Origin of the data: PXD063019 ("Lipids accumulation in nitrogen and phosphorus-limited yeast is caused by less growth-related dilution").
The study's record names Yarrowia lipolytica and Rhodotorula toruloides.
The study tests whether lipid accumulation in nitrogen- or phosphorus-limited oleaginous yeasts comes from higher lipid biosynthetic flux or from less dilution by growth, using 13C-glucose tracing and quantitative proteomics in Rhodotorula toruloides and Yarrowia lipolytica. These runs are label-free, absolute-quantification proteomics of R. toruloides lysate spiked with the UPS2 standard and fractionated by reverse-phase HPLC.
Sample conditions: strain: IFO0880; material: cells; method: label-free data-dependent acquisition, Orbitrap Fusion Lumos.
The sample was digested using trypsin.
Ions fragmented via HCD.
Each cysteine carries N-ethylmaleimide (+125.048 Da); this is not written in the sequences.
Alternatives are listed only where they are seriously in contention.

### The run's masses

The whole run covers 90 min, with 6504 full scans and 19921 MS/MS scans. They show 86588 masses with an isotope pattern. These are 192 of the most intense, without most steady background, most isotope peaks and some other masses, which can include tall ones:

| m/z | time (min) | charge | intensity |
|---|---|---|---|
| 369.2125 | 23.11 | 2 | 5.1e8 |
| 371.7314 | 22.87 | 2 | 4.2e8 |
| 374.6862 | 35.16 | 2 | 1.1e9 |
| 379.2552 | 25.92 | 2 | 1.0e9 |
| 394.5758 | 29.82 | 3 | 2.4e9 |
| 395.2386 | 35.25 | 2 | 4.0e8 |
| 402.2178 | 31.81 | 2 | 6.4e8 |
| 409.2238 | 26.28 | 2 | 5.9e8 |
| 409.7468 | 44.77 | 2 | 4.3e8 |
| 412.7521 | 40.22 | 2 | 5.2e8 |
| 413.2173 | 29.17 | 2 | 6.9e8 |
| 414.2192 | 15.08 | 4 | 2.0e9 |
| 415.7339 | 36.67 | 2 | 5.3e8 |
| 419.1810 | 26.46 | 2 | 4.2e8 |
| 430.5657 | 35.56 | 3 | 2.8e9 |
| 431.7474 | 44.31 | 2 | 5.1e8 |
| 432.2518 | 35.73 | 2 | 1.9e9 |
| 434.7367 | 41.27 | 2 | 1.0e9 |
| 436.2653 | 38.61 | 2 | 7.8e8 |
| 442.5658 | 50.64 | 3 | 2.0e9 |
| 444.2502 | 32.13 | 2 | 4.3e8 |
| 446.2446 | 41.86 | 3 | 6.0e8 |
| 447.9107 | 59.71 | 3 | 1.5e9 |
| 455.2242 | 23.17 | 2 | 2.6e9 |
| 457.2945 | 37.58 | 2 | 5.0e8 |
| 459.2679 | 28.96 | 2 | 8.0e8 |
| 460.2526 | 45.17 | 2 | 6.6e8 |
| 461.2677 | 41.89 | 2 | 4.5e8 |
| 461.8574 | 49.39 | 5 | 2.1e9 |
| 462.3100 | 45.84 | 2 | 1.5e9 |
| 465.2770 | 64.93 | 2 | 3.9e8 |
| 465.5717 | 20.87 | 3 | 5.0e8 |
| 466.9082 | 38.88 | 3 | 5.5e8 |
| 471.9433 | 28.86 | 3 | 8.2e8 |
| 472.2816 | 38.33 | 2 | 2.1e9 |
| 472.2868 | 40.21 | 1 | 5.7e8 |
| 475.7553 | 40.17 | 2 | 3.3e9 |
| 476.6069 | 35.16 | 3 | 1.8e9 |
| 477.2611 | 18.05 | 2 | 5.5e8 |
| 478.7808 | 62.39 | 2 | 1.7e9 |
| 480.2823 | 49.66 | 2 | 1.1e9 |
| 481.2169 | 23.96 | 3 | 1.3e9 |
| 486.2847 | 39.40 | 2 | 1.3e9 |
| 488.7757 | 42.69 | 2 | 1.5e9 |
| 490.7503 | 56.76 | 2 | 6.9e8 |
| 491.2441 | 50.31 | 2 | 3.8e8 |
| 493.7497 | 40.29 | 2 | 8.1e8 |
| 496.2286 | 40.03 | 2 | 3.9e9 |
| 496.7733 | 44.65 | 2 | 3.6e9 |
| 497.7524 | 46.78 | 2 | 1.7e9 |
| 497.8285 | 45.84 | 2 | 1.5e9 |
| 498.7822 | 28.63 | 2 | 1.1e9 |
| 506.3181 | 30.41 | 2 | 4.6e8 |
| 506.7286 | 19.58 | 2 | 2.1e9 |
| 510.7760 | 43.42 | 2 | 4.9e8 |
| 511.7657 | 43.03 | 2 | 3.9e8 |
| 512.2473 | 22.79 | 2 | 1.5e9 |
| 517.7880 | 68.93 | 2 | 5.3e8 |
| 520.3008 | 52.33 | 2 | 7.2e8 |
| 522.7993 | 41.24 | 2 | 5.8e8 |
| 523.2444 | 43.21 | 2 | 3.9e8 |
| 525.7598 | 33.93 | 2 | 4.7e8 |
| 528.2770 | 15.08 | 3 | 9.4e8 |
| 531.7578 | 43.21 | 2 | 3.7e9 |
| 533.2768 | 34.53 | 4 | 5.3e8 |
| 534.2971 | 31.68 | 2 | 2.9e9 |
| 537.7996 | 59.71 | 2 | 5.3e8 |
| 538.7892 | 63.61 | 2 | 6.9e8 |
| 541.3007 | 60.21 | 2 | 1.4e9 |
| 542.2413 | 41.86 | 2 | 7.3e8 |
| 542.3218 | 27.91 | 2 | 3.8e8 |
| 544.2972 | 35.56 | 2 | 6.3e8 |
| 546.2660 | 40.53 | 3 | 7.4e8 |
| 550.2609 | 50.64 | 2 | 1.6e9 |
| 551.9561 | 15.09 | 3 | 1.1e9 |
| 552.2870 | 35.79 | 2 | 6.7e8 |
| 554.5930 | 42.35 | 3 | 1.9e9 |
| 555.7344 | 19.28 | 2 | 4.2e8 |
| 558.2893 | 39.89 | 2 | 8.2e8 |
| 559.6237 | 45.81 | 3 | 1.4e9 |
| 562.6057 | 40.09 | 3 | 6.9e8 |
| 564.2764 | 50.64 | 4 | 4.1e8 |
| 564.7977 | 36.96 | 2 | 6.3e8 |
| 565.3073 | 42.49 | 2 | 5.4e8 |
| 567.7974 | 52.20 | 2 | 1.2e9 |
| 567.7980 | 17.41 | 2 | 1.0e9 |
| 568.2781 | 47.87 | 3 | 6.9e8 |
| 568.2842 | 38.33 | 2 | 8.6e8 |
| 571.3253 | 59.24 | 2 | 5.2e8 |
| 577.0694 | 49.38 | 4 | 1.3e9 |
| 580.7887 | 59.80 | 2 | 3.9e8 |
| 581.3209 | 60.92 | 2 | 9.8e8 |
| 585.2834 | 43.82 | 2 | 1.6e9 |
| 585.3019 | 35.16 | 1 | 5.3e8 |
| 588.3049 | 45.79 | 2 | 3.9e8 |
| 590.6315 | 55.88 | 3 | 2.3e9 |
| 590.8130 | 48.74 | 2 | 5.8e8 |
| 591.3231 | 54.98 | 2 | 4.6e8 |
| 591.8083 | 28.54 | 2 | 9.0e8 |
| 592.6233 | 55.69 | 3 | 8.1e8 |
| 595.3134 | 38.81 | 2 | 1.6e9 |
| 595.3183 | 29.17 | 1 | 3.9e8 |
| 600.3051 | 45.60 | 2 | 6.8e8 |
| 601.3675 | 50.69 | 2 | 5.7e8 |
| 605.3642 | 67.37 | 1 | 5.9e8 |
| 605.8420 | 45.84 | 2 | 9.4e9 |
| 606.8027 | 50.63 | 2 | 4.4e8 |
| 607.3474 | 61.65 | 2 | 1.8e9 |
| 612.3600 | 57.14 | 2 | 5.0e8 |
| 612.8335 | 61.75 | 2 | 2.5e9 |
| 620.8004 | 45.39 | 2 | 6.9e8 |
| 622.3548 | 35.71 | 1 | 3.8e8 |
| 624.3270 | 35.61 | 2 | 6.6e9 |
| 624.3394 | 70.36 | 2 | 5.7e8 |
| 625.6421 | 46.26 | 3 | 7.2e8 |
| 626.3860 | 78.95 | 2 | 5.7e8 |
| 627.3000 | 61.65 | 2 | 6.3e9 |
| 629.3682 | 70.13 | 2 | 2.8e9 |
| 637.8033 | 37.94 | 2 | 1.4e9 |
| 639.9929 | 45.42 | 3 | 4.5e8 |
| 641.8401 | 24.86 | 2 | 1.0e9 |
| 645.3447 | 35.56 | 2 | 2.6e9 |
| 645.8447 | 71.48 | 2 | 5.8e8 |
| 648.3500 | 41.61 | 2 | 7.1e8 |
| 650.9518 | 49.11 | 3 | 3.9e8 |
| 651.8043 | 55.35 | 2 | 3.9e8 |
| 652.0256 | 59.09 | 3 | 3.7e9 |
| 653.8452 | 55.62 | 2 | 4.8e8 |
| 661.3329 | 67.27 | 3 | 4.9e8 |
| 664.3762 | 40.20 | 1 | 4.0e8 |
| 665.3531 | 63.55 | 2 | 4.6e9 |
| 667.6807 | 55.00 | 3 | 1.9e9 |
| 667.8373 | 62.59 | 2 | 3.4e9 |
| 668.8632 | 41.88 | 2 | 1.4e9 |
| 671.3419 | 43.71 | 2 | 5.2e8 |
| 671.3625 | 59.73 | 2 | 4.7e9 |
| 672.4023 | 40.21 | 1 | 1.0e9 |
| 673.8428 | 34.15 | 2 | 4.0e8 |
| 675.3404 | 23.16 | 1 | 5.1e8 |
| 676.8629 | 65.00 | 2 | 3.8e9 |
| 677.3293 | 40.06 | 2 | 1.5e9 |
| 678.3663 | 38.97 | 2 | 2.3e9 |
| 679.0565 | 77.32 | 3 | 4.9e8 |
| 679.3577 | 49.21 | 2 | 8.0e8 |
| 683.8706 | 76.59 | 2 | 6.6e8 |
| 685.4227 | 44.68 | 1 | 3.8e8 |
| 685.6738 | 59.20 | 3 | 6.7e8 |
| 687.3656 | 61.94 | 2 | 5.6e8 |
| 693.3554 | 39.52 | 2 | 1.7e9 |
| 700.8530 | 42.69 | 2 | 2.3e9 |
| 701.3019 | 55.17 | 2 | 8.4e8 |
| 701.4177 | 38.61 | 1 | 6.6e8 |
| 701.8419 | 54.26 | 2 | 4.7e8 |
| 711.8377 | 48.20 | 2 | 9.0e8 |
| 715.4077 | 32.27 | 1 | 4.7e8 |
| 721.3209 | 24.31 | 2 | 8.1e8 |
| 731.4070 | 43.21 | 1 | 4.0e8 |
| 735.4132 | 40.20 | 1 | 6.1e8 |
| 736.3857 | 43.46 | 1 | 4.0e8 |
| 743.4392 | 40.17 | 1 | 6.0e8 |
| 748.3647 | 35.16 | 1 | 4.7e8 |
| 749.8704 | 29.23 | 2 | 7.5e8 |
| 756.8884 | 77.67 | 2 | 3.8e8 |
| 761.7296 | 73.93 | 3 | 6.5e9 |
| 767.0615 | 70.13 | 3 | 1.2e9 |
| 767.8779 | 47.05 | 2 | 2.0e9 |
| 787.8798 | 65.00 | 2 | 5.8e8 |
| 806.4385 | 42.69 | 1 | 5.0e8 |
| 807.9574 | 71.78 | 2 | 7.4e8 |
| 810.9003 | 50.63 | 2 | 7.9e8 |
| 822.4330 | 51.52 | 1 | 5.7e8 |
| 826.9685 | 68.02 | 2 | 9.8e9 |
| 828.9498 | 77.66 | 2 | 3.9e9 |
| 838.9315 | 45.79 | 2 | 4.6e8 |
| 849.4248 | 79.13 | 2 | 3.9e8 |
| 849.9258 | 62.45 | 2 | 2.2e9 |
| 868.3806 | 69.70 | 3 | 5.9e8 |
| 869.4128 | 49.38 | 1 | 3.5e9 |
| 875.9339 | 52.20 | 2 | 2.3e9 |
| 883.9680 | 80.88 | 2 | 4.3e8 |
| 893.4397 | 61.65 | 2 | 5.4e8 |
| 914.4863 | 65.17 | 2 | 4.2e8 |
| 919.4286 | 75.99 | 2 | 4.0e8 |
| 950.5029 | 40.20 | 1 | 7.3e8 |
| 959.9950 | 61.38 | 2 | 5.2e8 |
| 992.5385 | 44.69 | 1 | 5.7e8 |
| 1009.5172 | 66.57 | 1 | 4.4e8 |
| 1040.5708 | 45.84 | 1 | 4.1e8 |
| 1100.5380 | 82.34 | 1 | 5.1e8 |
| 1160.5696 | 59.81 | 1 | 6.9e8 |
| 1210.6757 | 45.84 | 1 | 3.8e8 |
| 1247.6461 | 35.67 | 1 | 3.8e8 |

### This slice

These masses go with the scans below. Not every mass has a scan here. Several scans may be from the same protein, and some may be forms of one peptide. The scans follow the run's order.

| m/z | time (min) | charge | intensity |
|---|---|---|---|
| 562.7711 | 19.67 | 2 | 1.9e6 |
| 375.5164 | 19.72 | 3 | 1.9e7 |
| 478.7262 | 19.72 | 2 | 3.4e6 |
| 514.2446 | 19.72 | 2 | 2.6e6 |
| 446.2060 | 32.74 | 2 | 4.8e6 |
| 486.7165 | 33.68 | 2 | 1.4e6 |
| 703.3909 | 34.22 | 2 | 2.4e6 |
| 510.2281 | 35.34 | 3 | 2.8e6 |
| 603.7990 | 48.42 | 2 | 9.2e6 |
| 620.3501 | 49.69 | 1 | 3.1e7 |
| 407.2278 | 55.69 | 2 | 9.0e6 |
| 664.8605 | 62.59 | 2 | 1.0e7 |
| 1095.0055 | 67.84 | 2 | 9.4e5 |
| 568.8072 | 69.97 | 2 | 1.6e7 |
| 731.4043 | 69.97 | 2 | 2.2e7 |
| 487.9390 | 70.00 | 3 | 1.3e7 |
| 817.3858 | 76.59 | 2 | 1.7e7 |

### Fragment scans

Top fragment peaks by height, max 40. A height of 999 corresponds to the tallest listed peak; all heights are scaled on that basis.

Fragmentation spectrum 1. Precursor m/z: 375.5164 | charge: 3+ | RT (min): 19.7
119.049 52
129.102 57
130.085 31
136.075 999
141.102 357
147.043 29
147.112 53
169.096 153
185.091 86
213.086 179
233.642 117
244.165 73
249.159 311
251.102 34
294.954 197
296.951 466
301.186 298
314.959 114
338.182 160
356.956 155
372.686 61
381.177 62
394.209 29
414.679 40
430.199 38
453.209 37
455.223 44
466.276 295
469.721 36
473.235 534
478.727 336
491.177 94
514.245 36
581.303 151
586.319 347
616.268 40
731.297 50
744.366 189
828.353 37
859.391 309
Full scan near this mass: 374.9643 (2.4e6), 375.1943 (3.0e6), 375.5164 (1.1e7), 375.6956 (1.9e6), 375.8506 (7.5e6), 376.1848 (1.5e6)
Rank 1: PAPDYDYRK [very high]
Fragment ions: 129.102: y_1-H2O; 130.085: y_1-NH3; 136.075: imm Y; 141.102: a_2; 147.112: y_1; 169.096: b_2; 185.091: int(PD-CO); 213.086: int(PD); 233.642: y_3++; 372.686: y_5++; 381.177: b_4; 430.199: y_6++; 466.276: y_3; 469.721: y_7-H2O++; 478.727: y_7++; 491.177: int(PDYD); 514.245: y_8++; 581.303: y_4; 744.366: y_5; 859.391: y_6

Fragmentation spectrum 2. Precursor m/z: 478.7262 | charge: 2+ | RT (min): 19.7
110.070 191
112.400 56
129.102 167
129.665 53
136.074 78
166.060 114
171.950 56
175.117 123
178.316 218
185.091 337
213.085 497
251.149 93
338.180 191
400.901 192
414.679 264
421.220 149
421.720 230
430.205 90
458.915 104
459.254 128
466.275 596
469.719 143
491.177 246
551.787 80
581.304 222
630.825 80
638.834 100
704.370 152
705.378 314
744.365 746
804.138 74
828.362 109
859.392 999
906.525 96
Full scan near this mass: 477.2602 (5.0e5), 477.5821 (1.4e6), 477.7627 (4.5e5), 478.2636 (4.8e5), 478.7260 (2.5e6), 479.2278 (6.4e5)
Relative to scan 1, this peptide measures about 168.09 Da lighter. The two peak together, so the shorter may have broken off the longer in the ion source. Shared peaks include that scan's y_3, y_4, y_5, y_6 and y_6++. Moved by the same mass: that scan's b_4 to 213.085 (b_2 here).
Rank 1: PDYDYRK [high]
Fragment ions: 129.102: y_1-H2O; 136.074: imm Y; 185.091: a_2; 213.085: b_2; 430.205: y_6++; 466.275: y_3; 469.719: prec-H2O++; 491.177: b_4; 581.304: y_4; 744.365: y_5; 859.392: y_6

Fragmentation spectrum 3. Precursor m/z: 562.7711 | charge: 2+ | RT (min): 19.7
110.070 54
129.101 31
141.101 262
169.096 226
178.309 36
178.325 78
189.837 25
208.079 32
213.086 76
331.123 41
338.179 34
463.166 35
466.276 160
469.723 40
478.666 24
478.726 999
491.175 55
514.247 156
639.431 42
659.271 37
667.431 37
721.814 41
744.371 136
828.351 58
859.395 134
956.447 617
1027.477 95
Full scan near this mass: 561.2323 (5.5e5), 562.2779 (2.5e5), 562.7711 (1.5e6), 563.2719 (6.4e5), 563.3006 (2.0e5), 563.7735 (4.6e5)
The same neutral mass as scan 1, at another charge and at about the same time. Recurring here: that scan's b_2, y_3, y_5, y_6, y_7++ and y_8++.
Rank 1: PAPDYDYRK [very high]
Fragment ions: 129.101: y_1-H2O; 141.101: a_2; 169.096: b_2; 213.086: int(PD); 466.276: y_3; 469.723: y_7-H2O++; 478.726: y_7++; 491.175: int(PDYD); 514.247: y_8++; 659.271: b_6; 744.371: y_5; 859.395: y_6; 956.447: y_7; 1027.477: y_8

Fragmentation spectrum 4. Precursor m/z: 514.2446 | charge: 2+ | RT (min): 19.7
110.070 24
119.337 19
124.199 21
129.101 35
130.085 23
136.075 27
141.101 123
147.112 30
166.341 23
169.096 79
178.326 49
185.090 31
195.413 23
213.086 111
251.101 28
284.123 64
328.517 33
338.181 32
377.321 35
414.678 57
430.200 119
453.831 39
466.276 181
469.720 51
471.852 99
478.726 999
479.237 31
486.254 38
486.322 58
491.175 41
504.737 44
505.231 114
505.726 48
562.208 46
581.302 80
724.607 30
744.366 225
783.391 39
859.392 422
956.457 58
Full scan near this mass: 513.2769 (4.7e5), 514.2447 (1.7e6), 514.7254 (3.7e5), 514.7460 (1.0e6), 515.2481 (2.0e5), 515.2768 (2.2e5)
Against scan 2, the neutral mass is about 71.04 Da heavier. The two peak together, so the shorter may have broken off the longer in the ion source. The peaks in common include that scan's y_3, y_4, y_5, y_6 and y_6++. Shifted by that mass: that scan's b_2 to 284.123 (b_3 here), b_4 to 562.208 (b_5 here).
Rank 1: APDYDYRK [very high]
Fragment ions: 129.101: y_1-H2O; 130.085: y_1-NH3; 136.075: imm Y; 141.101: a_2; 147.112: y_1; 169.096: b_2; 185.090: int(PD-CO); 213.086: int(PD); 284.123: b_3; 430.200: y_6++; 466.276: y_3; 469.720: y_7-H2O++; 478.726: y_7++; 491.175: int(PDYD); 505.726: prec-NH3++; 562.208: b_5; 581.302: y_4; 744.366: y_5; 859.392: y_6

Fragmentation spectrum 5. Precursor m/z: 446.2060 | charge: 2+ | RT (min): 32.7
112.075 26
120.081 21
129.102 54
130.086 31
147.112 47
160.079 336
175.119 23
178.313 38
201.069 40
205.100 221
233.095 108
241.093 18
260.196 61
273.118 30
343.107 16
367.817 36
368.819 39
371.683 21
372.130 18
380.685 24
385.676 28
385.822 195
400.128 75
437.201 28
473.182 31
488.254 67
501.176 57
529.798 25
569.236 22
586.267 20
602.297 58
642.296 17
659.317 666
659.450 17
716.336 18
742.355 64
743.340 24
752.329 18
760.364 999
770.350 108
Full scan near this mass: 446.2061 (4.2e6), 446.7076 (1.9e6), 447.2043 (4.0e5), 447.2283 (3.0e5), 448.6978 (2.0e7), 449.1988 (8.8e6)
Rank 1: MTGNCLK [very high]
Fragment ions: 129.102: y_1-H2O; 130.086: y_1-NH3; 147.112: y_1; 205.100: a_2; 233.095: b_2; 260.196: y_2; 273.118: int(TGN); 343.107: int(NC); 371.683: y_6-H2O++; 380.685: y_6++; 400.128: int(GNC); 437.201: prec-H2O++; 488.254: y_3; 501.176: int(TGNC); 602.297: y_4; 642.296: y_5-NH3; 659.317: y_5; 742.355: y_6-H2O; 743.340: y_6-NH3; 760.364: y_6

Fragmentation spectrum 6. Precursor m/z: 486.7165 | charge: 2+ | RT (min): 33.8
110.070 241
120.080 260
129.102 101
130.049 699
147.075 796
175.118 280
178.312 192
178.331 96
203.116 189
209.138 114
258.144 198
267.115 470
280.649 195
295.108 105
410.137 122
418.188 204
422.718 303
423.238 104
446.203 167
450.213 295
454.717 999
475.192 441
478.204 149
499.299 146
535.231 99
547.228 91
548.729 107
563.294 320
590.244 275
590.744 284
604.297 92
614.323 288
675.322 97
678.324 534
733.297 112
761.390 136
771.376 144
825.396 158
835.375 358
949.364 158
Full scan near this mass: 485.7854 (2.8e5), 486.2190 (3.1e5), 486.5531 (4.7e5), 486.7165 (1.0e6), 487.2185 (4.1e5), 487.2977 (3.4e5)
Rank 1: M[Oxidation]FDIM[Oxidation]QR [very high]
Fragment ions: 120.080: imm F; 175.118: y_1; 267.115: a_2; 295.108: b_2; 410.137: b_3; 450.213: y_3; 454.717: prec-CH4SO++; 478.204: prec-NH3++; 499.299: y_4-CH4SO; 563.294: y_4; 614.323: y_5-CH4SO; 678.324: y_5; 761.390: y_6-CH4SO; 825.396: y_6

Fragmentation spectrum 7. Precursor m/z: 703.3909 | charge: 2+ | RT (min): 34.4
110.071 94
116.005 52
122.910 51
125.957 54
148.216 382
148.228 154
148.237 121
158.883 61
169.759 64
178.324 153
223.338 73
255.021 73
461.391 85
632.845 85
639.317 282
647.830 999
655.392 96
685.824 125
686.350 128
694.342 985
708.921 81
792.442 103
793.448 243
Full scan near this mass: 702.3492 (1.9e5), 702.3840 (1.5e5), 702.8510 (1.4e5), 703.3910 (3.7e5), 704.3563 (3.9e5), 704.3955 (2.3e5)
Rank 1: unknown

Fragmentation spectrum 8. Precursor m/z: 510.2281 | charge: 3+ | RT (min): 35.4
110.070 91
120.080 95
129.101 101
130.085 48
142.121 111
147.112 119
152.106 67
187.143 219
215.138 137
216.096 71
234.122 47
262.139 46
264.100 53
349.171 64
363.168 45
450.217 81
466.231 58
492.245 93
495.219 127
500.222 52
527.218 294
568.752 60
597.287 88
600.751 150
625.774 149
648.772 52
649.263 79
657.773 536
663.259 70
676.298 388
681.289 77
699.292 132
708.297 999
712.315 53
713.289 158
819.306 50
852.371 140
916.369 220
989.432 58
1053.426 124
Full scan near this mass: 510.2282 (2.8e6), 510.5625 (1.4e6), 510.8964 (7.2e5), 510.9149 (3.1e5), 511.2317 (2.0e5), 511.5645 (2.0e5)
Rank 1: LTNFHGM[Oxidation]DFTSDK [very high]
Fragment ions: 110.070: imm H; 120.080: imm F; 129.101: y_1-H2O; 130.085: y_1-NH3; 147.112: y_1; 187.143: a_2; 215.138: b_2; 216.096: int(TN); 262.139: y_2; 349.171: y_3; 363.168: int(TNF); 450.217: y_4; 495.219: y_9-CH4SO++; 500.222: int(TNFH); 527.218: y_9++; 568.752: y_10-CH4SO++; 597.287: y_5; 600.751: y_10++; 625.774: y_11-CH4SO++; 648.772: y_11-H2O++; 649.263: y_11-NH3++; 657.773: y_11++; 676.298: y_12-CH4SO++; 699.292: y_12-H2O++; 708.297: y_12++; 712.315: y_6; 852.371: y_8-CH4SO; 916.369: y_8; 989.432: y_9-CH4SO; 1053.426: y_9

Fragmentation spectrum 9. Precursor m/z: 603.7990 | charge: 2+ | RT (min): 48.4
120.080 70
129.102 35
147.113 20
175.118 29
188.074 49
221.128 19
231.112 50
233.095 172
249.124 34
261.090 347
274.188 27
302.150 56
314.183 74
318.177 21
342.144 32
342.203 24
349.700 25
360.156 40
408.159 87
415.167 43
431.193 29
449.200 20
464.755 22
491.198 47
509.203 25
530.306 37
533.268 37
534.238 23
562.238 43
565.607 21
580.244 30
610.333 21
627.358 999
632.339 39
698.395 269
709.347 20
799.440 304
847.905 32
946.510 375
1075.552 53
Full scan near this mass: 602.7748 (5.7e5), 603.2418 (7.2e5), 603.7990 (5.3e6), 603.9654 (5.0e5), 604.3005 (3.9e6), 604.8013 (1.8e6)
Rank 1: MEFTAPGVQAR [very high]
Fragment ions: 120.080: imm F; 175.118: y_1; 221.128: int(FT-CO); 231.112: int(FT-H2O); 233.095: a_2; 249.124: int(FT); 261.090: b_2; 314.183: y_6++; 349.700: y_7++; 408.159: b_3; 449.200: int(EFTA); 464.755: y_9-H2O++; 491.198: b_4-H2O; 509.203: b_4; 530.306: y_5; 562.238: b_5-H2O; 580.244: b_5; 610.333: y_6-NH3; 627.358: y_6; 698.395: y_7; 799.440: y_8; 946.510: y_9; 1075.552: y_10

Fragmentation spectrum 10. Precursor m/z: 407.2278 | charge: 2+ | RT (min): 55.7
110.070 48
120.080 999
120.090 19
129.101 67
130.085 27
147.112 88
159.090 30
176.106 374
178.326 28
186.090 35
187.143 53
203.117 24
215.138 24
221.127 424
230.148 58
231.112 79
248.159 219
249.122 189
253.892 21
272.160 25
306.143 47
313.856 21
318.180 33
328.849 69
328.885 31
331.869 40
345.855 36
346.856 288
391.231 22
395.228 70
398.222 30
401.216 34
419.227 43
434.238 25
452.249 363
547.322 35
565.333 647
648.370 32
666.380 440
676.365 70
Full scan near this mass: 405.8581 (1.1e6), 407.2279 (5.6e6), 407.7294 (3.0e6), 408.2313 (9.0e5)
Rank 1: FTIGFTK [very high]
Fragment ions: 120.080: imm F; 129.101: y_1-H2O; 130.085: y_1-NH3; 147.112: y_1; 187.143: int(TI-CO); 215.138: int(TI); 221.127: a_2; 230.148: y_2-H2O; 231.112: b_2-H2O; 248.159: y_2; 249.122: b_2; 272.160: int(TIG); 306.143: int(GFT); 318.180: int(IGF); 391.231: a_4; 395.228: y_3; 398.222: prec-H2O++; 401.216: b_4-H2O; 419.227: b_4; 434.238: y_4-H2O; 452.249: y_4; 547.322: y_5-H2O; 565.333: y_5; 648.370: y_6-H2O; 666.380: y_6

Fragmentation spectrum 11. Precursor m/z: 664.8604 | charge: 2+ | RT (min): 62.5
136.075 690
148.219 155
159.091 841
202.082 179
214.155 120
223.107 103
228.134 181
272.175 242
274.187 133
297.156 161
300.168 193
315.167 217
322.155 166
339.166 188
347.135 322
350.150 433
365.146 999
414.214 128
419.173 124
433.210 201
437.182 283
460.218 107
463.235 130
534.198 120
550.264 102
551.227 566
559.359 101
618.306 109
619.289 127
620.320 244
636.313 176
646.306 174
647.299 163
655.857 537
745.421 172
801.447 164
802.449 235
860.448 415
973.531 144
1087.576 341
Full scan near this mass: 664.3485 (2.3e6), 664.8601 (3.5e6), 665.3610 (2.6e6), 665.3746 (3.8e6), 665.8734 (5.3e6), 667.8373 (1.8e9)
Rank 1: QLNLDADLVTAR [high]
Fragment ions: 214.155: a_2; 339.166: b_3-NH3; 559.359: y_5; 655.857: prec-H2O++; 745.421: y_7; 860.448: y_8; 973.531: y_9; 1087.576: y_10

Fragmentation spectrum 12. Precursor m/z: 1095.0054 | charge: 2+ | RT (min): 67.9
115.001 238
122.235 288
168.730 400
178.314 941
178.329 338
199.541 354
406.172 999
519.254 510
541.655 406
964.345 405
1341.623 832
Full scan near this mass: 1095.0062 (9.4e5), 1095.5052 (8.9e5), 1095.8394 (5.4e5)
Rank 1: NYQILDTPSTDALSSTTSSTS [low]
Fragment ions: 406.172: b_3; 519.254: b_4; 1341.623: y_14

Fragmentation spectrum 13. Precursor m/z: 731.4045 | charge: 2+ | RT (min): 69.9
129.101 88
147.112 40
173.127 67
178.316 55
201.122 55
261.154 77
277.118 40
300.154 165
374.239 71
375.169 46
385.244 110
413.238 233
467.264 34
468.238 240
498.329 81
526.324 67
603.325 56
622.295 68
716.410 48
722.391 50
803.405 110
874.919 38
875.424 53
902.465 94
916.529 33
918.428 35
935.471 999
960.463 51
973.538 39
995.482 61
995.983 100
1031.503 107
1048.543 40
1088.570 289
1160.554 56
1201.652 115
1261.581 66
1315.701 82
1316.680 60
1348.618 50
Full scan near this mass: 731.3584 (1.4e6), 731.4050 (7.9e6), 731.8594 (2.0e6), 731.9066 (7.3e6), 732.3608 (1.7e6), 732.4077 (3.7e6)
Rank 1: GRIFELSLGDLNK [very high]
Fragment ions: 129.101: y_1-H2O; 147.112: y_1; 261.154: y_2; 374.239: y_3; 603.325: b_5; 716.410: b_6; 722.391: prec-H2O++; 916.529: b_8; 973.538: b_9; 1088.570: b_10; 1201.652: b_11; 1315.701: b_12
Probably co-isolated: LADLIPPQQFYR/2 at m/z 730.90, with 300.154: b_3; 413.238: b_4; 526.324: b_5; 935.471: y_7

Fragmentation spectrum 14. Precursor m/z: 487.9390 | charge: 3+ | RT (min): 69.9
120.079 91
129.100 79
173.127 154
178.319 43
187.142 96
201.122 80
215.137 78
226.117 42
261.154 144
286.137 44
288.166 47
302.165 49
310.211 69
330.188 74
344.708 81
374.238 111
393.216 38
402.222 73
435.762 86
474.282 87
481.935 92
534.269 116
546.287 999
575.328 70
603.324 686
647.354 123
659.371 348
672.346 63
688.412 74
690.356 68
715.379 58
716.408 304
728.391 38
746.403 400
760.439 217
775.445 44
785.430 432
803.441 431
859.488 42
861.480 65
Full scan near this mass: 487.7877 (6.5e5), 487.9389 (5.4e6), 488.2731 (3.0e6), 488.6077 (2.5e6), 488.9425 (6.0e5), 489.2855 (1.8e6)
The same neutral mass as scan 13, at another charge and at about the same time. Recurring here: that scan's b_5, b_6, y_2 and y_3.
Rank 1: GRIFELSLGDLNK [very high]
Fragment ions: 120.079: imm F; 129.100: y_1-H2O; 173.127: int(LS-CO); 201.122: int(LS); 261.154: y_2; 286.137: int(LGD); 302.165: b_5++; 330.188: y_6++; 374.238: y_3; 393.216: b_7-H2O++; 402.222: b_7++; 474.282: b_4; 481.935: prec-H2O+++; 546.287: y_5; 575.328: a_5; 603.324: b_5; 659.371: y_6; 688.412: a_6; 716.408: b_6; 728.391: y_7-H2O; 746.403: y_7; 775.445: a_7; 785.430: b_7-H2O; 803.441: b_7; 859.488: y_8

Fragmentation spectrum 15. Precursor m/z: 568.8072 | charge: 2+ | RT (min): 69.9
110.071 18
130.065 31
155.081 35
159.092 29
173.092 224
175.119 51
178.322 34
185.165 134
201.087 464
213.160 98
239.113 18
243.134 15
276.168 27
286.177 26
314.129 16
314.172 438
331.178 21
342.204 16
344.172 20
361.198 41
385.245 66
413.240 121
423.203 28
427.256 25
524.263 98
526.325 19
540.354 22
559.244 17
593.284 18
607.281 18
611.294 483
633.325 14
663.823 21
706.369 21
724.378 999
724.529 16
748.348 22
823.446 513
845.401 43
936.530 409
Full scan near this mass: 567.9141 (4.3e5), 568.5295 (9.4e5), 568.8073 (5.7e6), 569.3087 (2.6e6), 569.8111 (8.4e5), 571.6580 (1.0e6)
Rank 1: AELVLSYWR [very high]
Fragment ions: 159.092: imm W; 173.092: a_2; 175.119: y_1; 185.165: int(LV-CO); 201.087: b_2; 213.160: int(LV); 243.134: int(EL); 286.177: a_3; 314.172: b_3; 342.204: int(ELV); 344.172: y_2-NH3; 361.198: y_2; 385.245: a_4; 413.240: b_4; 524.263: y_3; 526.325: b_5; 593.284: y_4-H2O; 611.294: y_4; 706.369: y_5-H2O; 724.378: y_5; 823.446: y_6; 936.530: y_7

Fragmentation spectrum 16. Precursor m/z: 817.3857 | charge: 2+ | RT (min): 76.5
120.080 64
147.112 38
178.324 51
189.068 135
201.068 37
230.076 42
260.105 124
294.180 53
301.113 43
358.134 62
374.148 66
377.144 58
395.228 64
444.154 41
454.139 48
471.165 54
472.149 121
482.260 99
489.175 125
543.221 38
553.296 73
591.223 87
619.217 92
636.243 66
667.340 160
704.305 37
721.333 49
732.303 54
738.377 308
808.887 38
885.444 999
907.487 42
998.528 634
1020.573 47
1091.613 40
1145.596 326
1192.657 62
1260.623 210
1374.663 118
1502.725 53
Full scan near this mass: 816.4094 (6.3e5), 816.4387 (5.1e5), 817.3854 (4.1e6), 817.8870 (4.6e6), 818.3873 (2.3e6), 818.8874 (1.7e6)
Rank 1: MGANDFIFANASTFK [very high]
Fragment ions: 120.080: imm F; 147.112: y_1; 189.068: b_2; 230.076: int(ND); 260.105: b_3; 294.180: y_2; 301.113: int(AND); 358.134: int(GAND); 374.148: b_4; 377.144: int(NDF); 395.228: y_3; 471.165: b_5-H2O; 472.149: b_5-NH3; 482.260: y_4; 489.175: b_5; 553.296: y_5; 619.217: b_6-NH3; 636.243: b_6; 667.340: y_6; 732.303: b_7-NH3; 738.377: y_7; 885.444: y_8; 998.528: y_9; 1145.596: y_10; 1260.623: y_11; 1374.663: y_12; 1502.725: y_14

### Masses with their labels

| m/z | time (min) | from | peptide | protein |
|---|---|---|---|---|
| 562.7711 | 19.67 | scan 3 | PAPDYDYRK | Uncharacterized protein (A0A0K3CJ06) |
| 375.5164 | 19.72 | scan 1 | PAPDYDYRK | Uncharacterized protein (A0A0K3CJ06) |
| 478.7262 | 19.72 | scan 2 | PDYDYRK | Uncharacterized protein (A0A0K3CJ06) |
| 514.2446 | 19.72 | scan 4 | APDYDYRK | Uncharacterized protein (A0A0K3CJ06) |
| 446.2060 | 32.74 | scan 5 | MTGNCLK | BY PROTMAP: gi|342321662|gb|EGU13594.1| putative Ribosomal large subunit assembly and maintenance-related protein [Rhodotorula glutinis ATCC 204091] (A0A0K3CGQ4) |
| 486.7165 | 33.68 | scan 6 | M[Oxidation]FDIM[Oxidation]QR | RPS1 |
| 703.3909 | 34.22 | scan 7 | not assigned | - |
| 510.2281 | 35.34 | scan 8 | LTNFHGM[Oxidation]DFTSDK | RPS1 |
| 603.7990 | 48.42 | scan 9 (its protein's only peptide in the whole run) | MEFTAPGVQAR | BY PROTMAP: gi|472584887|gb|EMS22462.1| PH domain containing protein [Rhodosporidium toruloides NP11] gi|647400978|emb|CDR46885.1| RHTO0S13e02916g1_1 [Rhodosporidium toruloides] (A0A0K3CVZ1) (rests on one peptide) |
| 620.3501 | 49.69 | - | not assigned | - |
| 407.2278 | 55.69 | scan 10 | FTIGFTK | RPS1 |
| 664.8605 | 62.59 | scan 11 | QLNLDADLVTAR | DNA mismatch repair protein (A0A511KB66) |
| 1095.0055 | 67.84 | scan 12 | NYQILDTPSTDALSSTTSSTS (uncertain) | BY PROTMAP: gi|342321662|gb|EGU13594.1| putative Ribosomal large subunit assembly and maintenance-related protein [Rhodotorula glutinis ATCC 204091] (A0A0K3CGQ4), if the peptide is right |
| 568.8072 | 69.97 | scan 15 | AELVLSYWR | Proteophosphoglycan ppg4 (A0A2T0AFB4) |
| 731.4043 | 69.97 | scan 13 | GRIFELSLGDLNK | RPS1 |
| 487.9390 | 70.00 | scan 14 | GRIFELSLGDLNK | RPS1 |
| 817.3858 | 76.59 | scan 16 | MGANDFIFANASTFK | DNA mismatch repair protein (A0A511KB66) |

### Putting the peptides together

- Scans 1, 2, 3 and 4: 3 peptides of Uncharacterized protein (FGENESH: predicted gene_8.348, A0A0K3CJ06). These scans cover residues 2-10 of its 605 residues.
- Scans 6, 8, 10, 13 and 14: 4 peptides of Small ribosomal subunit protein eS1 (RPS1, A0A2T0A0D2). These scans cover residues 63-75, 97-109, 138-144 and 168-174 of its 257 residues.
- Scans 11 and 16: 2 peptides of DNA mismatch repair protein (Rt10032_c03g1616, A0A511KB66). These scans cover residues 621-632 and 1044-1058 of its 1254 residues.